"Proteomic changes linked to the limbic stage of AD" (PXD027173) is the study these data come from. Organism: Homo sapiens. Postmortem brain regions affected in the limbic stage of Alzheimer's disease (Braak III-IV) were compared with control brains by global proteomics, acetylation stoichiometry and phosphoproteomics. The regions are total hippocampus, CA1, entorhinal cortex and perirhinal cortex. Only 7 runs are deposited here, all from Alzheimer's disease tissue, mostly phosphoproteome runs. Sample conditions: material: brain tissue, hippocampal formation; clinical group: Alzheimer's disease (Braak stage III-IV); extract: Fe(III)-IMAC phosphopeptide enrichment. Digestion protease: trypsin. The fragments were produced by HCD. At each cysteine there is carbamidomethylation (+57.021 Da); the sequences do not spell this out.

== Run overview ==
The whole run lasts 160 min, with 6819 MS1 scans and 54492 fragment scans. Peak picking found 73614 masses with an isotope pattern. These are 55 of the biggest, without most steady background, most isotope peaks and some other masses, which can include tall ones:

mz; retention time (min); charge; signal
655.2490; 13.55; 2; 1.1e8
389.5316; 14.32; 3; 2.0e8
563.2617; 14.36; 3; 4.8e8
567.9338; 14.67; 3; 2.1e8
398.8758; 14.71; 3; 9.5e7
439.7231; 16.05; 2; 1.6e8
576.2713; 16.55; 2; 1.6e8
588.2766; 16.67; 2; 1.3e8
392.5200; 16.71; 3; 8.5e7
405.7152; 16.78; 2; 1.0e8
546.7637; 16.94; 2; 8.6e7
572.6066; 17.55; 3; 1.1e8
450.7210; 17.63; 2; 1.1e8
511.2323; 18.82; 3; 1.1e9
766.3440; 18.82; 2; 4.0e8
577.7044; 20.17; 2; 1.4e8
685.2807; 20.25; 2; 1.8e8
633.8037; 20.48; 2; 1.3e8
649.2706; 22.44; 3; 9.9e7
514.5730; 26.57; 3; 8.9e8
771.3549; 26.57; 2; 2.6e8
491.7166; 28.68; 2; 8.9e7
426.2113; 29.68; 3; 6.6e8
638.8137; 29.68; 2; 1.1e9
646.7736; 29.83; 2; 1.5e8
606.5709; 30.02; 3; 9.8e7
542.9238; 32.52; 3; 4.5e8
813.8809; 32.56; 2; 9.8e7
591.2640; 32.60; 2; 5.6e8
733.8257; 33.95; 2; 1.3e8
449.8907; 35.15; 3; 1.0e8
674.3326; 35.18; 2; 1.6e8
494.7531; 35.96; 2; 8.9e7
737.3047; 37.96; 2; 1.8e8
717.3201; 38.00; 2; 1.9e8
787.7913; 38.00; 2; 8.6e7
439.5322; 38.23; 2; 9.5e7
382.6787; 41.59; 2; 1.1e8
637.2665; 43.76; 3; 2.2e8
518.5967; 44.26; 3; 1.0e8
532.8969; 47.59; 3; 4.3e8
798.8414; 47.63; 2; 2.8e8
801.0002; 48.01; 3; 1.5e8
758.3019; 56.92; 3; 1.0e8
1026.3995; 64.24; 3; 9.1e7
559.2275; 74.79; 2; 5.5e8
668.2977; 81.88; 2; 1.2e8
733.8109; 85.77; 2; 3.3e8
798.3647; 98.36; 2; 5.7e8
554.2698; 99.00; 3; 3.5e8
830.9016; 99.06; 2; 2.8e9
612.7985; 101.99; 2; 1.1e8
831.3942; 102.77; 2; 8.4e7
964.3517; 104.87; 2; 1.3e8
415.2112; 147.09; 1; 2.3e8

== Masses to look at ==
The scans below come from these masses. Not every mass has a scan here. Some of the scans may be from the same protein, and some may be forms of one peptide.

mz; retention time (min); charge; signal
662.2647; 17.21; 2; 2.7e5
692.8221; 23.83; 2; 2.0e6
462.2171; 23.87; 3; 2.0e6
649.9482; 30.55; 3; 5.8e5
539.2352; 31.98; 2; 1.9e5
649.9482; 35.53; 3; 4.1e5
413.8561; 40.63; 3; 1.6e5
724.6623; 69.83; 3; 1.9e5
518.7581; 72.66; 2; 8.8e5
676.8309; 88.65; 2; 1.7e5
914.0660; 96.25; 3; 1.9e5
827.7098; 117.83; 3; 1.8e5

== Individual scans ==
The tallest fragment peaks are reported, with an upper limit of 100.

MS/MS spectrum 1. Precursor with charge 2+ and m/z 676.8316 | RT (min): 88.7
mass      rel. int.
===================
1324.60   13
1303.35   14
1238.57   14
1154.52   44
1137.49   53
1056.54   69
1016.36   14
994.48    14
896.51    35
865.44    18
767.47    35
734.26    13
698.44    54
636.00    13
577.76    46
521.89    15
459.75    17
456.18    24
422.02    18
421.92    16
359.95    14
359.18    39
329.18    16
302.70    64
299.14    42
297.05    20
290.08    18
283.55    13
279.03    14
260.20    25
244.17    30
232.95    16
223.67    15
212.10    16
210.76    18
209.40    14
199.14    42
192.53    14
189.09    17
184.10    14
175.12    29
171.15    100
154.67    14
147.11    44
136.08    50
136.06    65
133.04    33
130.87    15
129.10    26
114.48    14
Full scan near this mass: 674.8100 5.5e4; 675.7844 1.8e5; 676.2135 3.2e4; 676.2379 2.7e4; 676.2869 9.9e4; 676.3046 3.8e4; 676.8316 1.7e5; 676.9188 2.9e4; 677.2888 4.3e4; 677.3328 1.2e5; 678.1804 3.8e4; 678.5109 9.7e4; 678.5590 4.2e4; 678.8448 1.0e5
Top candidate: VVCES[+79.9663]PVEIIK
Estimated confidence: confident, 99%
Alternative assignments: nothing close
Protein: Breast carcinoma-amplified sequence 1 (BCAS1, O75363)
Assignments:
mz,ion
147.11,y1
260.20,y2
698.44,y6
865.44,y7
994.48,y8
1154.52,y9
577.76,y9 2+
199.14,b2
359.18,b3
129.10,y1-H2O
767.47,y7-H3PO4
896.51,y8-H3PO4
1056.54,y9-H3PO4
1137.49,y9-NH3
734.26,b6-H2O
171.15,a2
290.08,int(CE)
297.05,int(ES[+79.9663])
133.04,imm. C(cam)

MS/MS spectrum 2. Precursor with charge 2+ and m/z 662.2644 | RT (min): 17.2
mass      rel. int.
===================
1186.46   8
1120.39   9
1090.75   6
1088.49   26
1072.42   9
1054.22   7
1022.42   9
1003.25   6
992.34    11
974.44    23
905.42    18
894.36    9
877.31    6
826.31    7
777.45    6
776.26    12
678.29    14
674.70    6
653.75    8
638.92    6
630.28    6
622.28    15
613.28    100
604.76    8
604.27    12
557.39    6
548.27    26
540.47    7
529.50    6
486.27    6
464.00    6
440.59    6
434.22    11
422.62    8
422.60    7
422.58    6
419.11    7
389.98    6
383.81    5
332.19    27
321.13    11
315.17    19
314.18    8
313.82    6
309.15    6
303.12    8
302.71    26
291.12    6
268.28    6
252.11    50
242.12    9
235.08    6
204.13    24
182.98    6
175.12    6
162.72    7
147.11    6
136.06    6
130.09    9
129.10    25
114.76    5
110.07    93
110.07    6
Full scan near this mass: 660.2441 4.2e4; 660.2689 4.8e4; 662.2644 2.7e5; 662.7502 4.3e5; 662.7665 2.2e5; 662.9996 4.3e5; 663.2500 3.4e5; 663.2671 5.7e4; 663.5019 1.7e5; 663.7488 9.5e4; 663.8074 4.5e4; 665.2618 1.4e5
Top candidate: HNS[+79.9663]LEDTDQGK
Estimated confidence: confident, 99%
Alternative assignments: nothing close
Protein: BTB/POZ domain-containing protein KCTD4 (KCTD4, Q8WVF5)
Assignments:
mz,ion
147.11,y1
204.13,y2
332.19,y3
548.27,y5
905.42,y8
1072.42,y9
1186.46,y10
252.11,b2
419.11,b3
776.26,b6
877.31,b7
992.34,b8
1120.39,b9
129.10,y1-H2O
130.09,y1-NH3
314.18,y3-H2O
315.17,y3-NH3
974.44,y9-H3PO4
1088.49,y10-H3PO4
235.08,b2-NH3
321.13,b3-H3PO4
434.22,b4-H3PO4
678.29,b6-H3PO4
894.36,b8-H3PO4
1022.42,b9-H3PO4
613.28,precursor-H3PO4 2+
653.75,precursor-NH3 2+
110.07,imm. H

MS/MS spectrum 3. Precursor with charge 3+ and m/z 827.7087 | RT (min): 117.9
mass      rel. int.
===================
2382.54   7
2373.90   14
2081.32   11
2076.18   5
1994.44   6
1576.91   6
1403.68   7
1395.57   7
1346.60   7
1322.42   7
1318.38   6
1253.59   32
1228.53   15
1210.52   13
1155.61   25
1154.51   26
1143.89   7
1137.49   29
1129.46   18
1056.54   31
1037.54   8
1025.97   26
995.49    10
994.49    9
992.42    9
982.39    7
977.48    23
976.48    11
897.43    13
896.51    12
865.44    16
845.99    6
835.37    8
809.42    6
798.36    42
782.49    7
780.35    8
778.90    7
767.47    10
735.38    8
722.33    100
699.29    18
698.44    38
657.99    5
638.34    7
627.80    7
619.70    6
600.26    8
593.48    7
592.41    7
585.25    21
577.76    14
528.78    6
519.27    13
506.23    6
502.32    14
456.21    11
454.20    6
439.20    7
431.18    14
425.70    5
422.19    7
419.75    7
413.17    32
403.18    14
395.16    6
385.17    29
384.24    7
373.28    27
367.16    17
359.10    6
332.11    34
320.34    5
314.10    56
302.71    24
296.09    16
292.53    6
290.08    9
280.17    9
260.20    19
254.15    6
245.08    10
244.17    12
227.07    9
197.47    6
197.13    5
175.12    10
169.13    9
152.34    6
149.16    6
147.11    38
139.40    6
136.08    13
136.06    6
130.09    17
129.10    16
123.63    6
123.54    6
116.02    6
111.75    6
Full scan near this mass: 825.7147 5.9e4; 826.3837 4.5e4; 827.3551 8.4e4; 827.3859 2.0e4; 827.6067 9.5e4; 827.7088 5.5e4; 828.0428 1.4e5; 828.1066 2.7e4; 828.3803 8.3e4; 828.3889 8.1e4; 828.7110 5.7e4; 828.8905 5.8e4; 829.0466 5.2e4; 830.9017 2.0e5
Relative to scan 1, the neutral mass is about 1128.46 Da heavier. Recurring here: that scan's y1, y2, y6, y7, y8, y9 and y9 2+.
Top candidate: EDSVPTGAEENVVCES[+79.9663]PVEIIK
Estimated confidence: confident, 99%
Alternative assignments: nothing close
Protein: Breast carcinoma-amplified sequence 1 (BCAS1, O75363)
Assignments:
mz,ion
147.11,y1
260.20,y2
373.28,y3
502.32,y4
698.44,y6
865.44,y7
994.49,y8
1154.51,y9
577.76,y9 2+
1253.59,y10
1025.97,y18 2+
245.08,b2
332.11,b3
431.18,b4
1129.46,b11
1228.53,b12
129.10,y1-H2O
130.09,y1-NH3
767.47,y7-H3PO4
384.24,y7-H3PO4 2+
896.51,y8-H3PO4
976.48,y8-H2O
1056.54,y9-H3PO4
1137.49,y9-NH3
528.78,y9-H3PO4 2+
1155.61,y10-H3PO4
227.07,b2-H2O
314.10,b3-H2O
413.17,b4-H2O
1210.52,b12-H2O
403.18,a4
169.13,int(VP-CO)
197.13,int(VP)
290.08,int(CE)
456.21,int(PTGAE)
585.25,int(PTGAEE)
995.49,y8 iso1

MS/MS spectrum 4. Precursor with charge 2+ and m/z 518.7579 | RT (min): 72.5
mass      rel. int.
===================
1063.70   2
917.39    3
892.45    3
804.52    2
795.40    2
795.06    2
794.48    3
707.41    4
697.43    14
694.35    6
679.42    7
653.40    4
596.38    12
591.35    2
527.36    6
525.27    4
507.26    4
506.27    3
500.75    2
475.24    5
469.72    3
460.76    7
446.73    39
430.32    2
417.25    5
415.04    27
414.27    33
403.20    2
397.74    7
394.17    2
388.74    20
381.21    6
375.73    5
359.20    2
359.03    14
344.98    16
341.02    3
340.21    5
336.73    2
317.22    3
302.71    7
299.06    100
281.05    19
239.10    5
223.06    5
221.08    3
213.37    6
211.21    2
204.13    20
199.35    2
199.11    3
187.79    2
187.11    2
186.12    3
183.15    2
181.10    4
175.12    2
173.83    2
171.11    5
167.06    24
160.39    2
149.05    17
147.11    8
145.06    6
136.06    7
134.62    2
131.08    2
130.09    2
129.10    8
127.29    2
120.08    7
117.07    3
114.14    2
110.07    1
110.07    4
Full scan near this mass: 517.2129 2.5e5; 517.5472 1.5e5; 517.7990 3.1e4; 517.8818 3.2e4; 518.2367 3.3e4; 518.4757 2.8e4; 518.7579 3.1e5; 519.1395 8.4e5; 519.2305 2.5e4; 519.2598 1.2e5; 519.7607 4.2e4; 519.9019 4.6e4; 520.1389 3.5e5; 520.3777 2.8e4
Top candidate: SGPTS[+79.9663]LPLGK
Estimated confidence: confident, 99%
Alternative assignments: nothing close
Protein: Breast carcinoma-amplified sequence 1 (BCAS1, O75363)
Assignments:
mz,ion
147.11,y1
204.13,y2
317.22,y3
414.27,y4
527.36,y5
694.35,y6
795.40,y7
892.45,y8
446.73,y8 2+
475.24,y9 2+
145.06,b2
129.10,y1-H2O
130.09,y1-NH3
186.12,y2-H2O
187.11,y2-NH3
596.38,y6-H3PO4
697.43,y7-H3PO4
794.48,y8-H3PO4
397.74,y8-H3PO4 2+
525.27,b6-H3PO4
117.07,a2

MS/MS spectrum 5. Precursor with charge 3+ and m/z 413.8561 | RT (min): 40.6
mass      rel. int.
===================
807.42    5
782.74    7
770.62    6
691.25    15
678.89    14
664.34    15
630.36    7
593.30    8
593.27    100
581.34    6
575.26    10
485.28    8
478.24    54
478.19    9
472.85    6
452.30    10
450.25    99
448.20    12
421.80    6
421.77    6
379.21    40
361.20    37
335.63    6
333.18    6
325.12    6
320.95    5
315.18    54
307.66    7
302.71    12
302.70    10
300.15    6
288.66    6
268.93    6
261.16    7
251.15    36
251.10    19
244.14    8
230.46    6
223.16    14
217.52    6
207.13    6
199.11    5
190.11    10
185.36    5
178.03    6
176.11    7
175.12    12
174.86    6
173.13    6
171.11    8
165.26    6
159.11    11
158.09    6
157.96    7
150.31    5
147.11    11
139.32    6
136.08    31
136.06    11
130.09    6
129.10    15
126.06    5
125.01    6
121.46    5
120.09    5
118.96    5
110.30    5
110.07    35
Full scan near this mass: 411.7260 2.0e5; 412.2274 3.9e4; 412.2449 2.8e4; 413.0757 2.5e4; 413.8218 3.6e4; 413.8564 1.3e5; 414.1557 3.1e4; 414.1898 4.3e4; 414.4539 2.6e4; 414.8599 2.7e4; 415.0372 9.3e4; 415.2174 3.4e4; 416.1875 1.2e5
Top candidate: HLQAVDYAS[+79.9663]R
Estimated confidence: confident, 98%
Alternative assignments: nothing close
Protein: Synaptic vesicle glycoprotein 2A (SV2A, Q7L0J3)
Assignments:
mz,ion
175.12,y1
691.25,y5
251.15,b2
379.21,b3
190.11,b3 2+
450.25,b4
664.34,b6
158.09,y1-NH3
244.14,y2-H3PO4
315.18,y3-H3PO4
478.24,y4-H3PO4
593.27,y5-H3PO4
361.20,b3-H2O
223.16,a2
171.11,int(AV)
110.07,imm. H
136.08,imm. Y

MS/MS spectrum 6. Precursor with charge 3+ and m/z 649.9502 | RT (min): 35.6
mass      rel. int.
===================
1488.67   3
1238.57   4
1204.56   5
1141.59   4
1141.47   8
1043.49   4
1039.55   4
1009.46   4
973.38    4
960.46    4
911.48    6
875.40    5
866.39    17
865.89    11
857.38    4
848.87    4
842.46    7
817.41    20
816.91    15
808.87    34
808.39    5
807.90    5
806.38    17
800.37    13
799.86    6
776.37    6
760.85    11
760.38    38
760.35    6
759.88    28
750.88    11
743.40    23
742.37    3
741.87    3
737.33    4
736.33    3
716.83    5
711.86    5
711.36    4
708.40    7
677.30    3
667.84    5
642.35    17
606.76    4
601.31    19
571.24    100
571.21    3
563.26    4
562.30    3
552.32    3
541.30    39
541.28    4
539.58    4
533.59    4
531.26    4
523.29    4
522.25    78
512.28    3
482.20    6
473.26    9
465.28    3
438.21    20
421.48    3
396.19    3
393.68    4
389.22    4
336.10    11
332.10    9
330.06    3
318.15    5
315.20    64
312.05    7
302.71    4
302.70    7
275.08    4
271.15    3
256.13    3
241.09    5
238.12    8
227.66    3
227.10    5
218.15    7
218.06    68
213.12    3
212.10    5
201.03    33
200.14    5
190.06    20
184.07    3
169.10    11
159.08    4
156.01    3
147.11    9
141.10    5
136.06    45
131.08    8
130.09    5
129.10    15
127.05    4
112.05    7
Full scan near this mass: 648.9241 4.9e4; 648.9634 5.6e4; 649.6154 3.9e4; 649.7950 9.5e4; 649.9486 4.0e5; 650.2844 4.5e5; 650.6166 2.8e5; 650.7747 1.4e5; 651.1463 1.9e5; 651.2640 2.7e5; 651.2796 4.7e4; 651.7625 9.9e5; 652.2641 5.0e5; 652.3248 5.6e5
Top candidate: GCNPSGHTQS[+79.9663]VTTPEPAK
Estimated confidence: confident, 98%
Alternative assignments: nothing close
Protein: Breast carcinoma-amplified sequence 1 (BCAS1, O75363)
Assignments:
mz,ion
147.11,y1
218.15,y2
315.20,y3
541.30,y5
271.15,y5 2+
642.35,y6
743.40,y7
842.46,y8
1009.46,y9
1238.57,y11
716.83,y13 2+
760.35,y14 2+
808.87,y15 2+
539.58,y15 3+
865.89,y16 2+
218.06,b2
332.10,b3
129.10,y1-H2O
130.09,y1-NH3
200.14,y2-H2O
523.29,y5-H2O
911.48,y9-H3PO4
1039.55,y10-H3PO4
667.84,y13-H3PO4 2+
711.36,y14-H3PO4 2+
759.88,y15-H3PO4 2+
799.86,y15-H2O 2+
816.91,y16-H3PO4 2+
857.38,y16-NH3 2+
190.06,a2
711.86,y14-H3PO4 2+ iso1
760.38,y15-H3PO4 2+ iso1
817.41,y16-H3PO4 2+ iso1
866.39,y16 2+ iso1

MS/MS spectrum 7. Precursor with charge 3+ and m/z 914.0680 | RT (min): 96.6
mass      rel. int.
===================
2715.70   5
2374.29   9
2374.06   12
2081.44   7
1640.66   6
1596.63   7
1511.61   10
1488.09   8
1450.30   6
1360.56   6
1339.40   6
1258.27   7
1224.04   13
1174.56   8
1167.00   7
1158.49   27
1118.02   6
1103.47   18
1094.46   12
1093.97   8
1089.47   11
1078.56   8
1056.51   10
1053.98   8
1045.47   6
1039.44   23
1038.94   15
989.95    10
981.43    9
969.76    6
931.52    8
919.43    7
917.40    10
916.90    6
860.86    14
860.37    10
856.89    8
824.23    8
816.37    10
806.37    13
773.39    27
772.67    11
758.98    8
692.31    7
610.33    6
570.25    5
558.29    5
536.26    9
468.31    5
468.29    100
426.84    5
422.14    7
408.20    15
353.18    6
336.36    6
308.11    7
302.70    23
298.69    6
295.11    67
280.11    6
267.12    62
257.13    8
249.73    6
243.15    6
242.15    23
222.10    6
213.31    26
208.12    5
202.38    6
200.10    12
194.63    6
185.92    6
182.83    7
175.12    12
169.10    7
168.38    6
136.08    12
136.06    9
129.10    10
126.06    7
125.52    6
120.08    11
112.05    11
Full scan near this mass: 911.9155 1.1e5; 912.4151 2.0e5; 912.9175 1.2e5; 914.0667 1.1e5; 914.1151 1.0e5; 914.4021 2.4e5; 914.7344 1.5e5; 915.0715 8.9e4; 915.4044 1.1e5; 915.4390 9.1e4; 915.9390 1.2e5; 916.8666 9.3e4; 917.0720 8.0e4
Top candidate: MYLQQDELEEEEDERGPT[+79.9663]PPVR
Estimated confidence: fairly confident, 90%
Alternative assignments: nothing close
Protein: Roundabout homolog 1 (ROBO1, Q9Y6N7)
Assignments:
mz,ion
175.12,y1
468.29,y4
860.37,y14 2+
981.43,y16 2+
1038.94,y17 2+
1167.00,y19 2+
295.11,b2
408.20,b3
536.26,b4
989.95,y17-H3PO4 2+
1053.98,y18-H3PO4 2+
1093.97,y18-H2O 2+
1094.46,y18-NH3 2+
1118.02,y19-H3PO4 2+
1158.49,y19-NH3 2+
1174.56,y20-H3PO4 2+
267.12,a2
242.15,int(LQ)
257.13,int(QQ)
136.08,imm. Y
860.86,y14 2+ iso1
1039.44,y17 2+ iso1

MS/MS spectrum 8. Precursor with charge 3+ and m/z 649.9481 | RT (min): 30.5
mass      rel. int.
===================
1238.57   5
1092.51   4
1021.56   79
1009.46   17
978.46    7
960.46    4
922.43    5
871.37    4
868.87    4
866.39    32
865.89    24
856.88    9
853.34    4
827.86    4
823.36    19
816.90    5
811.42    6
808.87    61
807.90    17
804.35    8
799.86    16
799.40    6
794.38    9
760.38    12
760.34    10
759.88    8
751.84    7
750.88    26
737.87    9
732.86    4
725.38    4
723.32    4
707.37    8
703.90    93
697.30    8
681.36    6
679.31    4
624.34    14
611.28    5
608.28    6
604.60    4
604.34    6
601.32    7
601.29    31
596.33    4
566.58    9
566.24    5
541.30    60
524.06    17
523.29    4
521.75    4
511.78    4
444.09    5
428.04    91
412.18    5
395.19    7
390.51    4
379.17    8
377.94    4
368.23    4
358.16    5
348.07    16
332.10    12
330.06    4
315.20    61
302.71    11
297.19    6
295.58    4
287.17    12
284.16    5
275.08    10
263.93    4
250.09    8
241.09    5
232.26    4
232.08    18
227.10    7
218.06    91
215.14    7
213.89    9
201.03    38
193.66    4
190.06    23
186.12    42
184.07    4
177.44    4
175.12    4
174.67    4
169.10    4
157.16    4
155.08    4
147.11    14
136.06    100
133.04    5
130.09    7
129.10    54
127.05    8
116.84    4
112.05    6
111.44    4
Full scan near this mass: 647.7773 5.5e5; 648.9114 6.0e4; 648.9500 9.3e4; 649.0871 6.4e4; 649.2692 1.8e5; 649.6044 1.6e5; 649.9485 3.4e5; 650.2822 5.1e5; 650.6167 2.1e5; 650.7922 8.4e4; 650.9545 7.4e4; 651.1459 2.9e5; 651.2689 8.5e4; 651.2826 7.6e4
The same precursor as scan 6, but 5 min earlier. A modification may sit on another residue here, which would move the fragments between the two sites. The peaks in common include that scan's y1, y3, y5, y9, y11, y14 2+, y15 2+ and y16 2+.
Top candidate: GCNPSGHTQSVTT[+79.9663]PEPAK
Estimated confidence: fairly confident, 90%
Alternative assignments: GCNPSGHTQSVT[+79.9663]TPEPAK - doubtful, 5%
Too few site-determining ions to place the modification firmly.
Protein: Breast carcinoma-amplified sequence 1 (BCAS1, O75363)
Assignments, taking the likeliest candidate:
mz,ion
147.11,y1
315.20,y3
541.30,y5
823.36,y7
412.18,y7 2+
922.43,y8
1009.46,y9
1238.57,y11
760.34,y14 2+
808.87,y15 2+
865.89,y16 2+
218.06,b2
332.10,b3
129.10,y1-H2O
130.09,y1-NH3
297.19,y3-H2O
523.29,y5-H2O
624.34,y6-H3PO4
725.38,y7-H3PO4
611.28,y11-NH3 2+
679.31,y12-H2O 2+
759.88,y15-H3PO4 2+
799.86,y15-H2O 2+
816.90,y16-H3PO4 2+
856.88,y16-H2O 2+
190.06,a2
379.17,int(PSGH)
395.19,int(PEPA)
608.28,int(PSGHTQ)
133.04,imm. C(cam)
760.38,y15-H3PO4 2+ iso1
866.39,y16 2+ iso1

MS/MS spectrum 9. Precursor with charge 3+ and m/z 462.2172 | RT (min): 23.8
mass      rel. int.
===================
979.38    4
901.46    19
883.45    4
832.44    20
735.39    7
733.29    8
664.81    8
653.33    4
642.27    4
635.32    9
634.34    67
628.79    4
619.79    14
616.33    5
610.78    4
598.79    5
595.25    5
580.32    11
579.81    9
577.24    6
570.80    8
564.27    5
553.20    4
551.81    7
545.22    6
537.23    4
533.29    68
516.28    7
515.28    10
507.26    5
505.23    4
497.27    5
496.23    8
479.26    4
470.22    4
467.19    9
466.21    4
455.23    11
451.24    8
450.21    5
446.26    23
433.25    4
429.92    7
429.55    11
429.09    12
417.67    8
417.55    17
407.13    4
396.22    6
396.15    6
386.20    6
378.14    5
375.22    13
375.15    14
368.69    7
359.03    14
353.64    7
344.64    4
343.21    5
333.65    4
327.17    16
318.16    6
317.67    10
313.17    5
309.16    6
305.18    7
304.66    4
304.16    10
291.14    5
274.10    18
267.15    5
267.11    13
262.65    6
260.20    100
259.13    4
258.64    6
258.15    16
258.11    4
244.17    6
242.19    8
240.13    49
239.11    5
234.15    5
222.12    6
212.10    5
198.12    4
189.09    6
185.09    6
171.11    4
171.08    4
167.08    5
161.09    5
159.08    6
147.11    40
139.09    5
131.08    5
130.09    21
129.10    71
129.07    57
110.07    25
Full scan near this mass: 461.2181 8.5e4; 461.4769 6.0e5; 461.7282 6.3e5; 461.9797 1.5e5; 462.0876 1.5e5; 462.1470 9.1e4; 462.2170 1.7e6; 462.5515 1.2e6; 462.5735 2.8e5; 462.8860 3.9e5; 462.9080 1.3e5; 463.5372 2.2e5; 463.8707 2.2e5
Top candidate: GAEKS[+79.9663]PTTSADLK
Estimated confidence: confident, 99%
Alternative assignments: nothing close
Protein: Breast carcinoma-amplified sequence 1 (BCAS1, O75363)
Assignments:
mz,ion
147.11,y1
260.20,y2
375.22,y3
446.26,y4
533.29,y5
267.15,y5 2+
634.34,y6
317.67,y6 2+
735.39,y7
832.44,y8
564.27,y10 2+
628.79,y11 2+
129.07,b2
258.11,b3
386.20,b4
553.20,b5
129.10,y1-H2O
130.09,y1-NH3
242.19,y2-H2O
515.28,y5-H2O
258.15,y5-H2O 2+
616.33,y6-H2O
901.46,y9-H3PO4
451.24,y9-H3PO4 2+
579.81,y11-H3PO4 2+
619.79,y11-H2O 2+
185.09,b4-NH3 2+
455.23,b5-H3PO4
653.33,b7-H3PO4
733.29,b7-H2O
327.17,b7-H3PO4 2+
417.67,b8-H2O 2+
429.55,precursor-H3PO4 3+
131.08,int(SA-CO)
159.08,int(SA)
161.09,int(TS-CO)
171.08,int(TS-H2O)
189.09,int(TS)
274.10,int(SAD)
375.15,int(TSAD)
Looks chimeric with: HEEAPGHRPTTNPNASK (4+), giving y2 234.15, b2 267.11, y3 305.18, b3 396.15, b4 467.19, y5 516.28

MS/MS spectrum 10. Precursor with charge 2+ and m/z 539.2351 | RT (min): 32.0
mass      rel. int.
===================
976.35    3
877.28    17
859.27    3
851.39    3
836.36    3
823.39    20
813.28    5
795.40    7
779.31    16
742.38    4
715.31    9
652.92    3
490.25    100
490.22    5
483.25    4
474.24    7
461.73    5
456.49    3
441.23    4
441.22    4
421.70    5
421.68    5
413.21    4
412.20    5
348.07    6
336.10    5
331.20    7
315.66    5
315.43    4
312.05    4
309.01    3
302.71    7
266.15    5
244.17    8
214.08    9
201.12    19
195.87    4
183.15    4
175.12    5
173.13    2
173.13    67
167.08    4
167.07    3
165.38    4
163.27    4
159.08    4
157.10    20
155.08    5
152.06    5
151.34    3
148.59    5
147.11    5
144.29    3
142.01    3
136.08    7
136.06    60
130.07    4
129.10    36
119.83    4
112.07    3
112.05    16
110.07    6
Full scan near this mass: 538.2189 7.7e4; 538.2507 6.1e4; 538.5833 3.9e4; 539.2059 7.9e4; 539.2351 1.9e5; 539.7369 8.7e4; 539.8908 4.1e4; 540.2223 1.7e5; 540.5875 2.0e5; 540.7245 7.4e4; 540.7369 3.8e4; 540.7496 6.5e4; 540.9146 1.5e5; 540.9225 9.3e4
Top candidate: unidentified

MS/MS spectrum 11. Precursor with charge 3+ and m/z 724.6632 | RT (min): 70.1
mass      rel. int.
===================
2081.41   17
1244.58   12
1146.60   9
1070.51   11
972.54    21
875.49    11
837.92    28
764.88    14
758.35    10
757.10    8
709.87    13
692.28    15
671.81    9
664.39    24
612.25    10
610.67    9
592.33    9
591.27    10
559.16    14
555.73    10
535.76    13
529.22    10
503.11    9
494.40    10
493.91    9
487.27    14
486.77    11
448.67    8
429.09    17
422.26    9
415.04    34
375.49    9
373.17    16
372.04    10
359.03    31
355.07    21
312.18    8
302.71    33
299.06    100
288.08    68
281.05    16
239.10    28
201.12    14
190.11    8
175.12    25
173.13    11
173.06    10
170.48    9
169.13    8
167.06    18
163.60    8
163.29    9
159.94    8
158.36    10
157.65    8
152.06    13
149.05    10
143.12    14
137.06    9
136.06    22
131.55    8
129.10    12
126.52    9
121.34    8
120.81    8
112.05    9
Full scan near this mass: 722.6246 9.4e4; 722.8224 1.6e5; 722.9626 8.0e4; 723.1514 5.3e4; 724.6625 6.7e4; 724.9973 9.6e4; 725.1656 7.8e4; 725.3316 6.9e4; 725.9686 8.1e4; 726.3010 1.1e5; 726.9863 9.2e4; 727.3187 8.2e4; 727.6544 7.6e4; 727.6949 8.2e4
Top candidate: GDDLGAQDGVSSPAAS[+79.9663]PGHVVR
Estimated confidence: fairly confident, 90%
Alternative assignments: nothing close
Protein: Cerebellar degeneration-related protein 2-like (CDR2L, Q86X02)
Assignments:
mz,ion
175.12,y1
664.39,y6
1070.51,y10
535.76,y10 2+
1244.58,y12
758.35,y15 2+
173.06,b2
288.08,b3
529.22,b6
875.49,y9-H3PO4
972.54,y10-H3PO4
486.77,y10-H3PO4 2+
1146.60,y12-H3PO4

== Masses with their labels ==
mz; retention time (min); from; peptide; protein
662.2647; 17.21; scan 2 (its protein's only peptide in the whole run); HNS[+79.9663]LEDTDQGK; KCTD4 (rests on one peptide)
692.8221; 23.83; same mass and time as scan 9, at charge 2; GAEKS[+79.9663]PTTSADLK; BCAS1
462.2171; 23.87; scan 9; GAEKS[+79.9663]PTTSADLK; BCAS1
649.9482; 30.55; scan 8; GCNPSGHTQSVTT[+79.9663]PEPAK (site uncertain); BCAS1
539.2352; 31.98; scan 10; no label; -
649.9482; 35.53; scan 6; GCNPSGHTQS[+79.9663]VTTPEPAK; BCAS1
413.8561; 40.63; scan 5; HLQAVDYAS[+79.9663]R; SV2A
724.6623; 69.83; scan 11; GDDLGAQDGVSSPAAS[+79.9663]PGHVVR; CDR2L
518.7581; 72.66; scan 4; SGPTS[+79.9663]LPLGK; BCAS1
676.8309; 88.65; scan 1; VVCES[+79.9663]PVEIIK; BCAS1
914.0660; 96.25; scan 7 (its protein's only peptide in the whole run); MYLQQDELEEEEDERGPT[+79.9663]PPVR; ROBO1 (rests on one peptide)
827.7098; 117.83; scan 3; EDSVPTGAEENVVCES[+79.9663]PVEIIK; BCAS1

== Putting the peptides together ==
- Scans 1, 3, 4, 6, 8 and 9: 5 peptides of Breast carcinoma-amplified sequence 1 (BCAS1, O75363). These scans cover residues 310-322, 342-359, 366-375 and 384-405 of its 584 residues.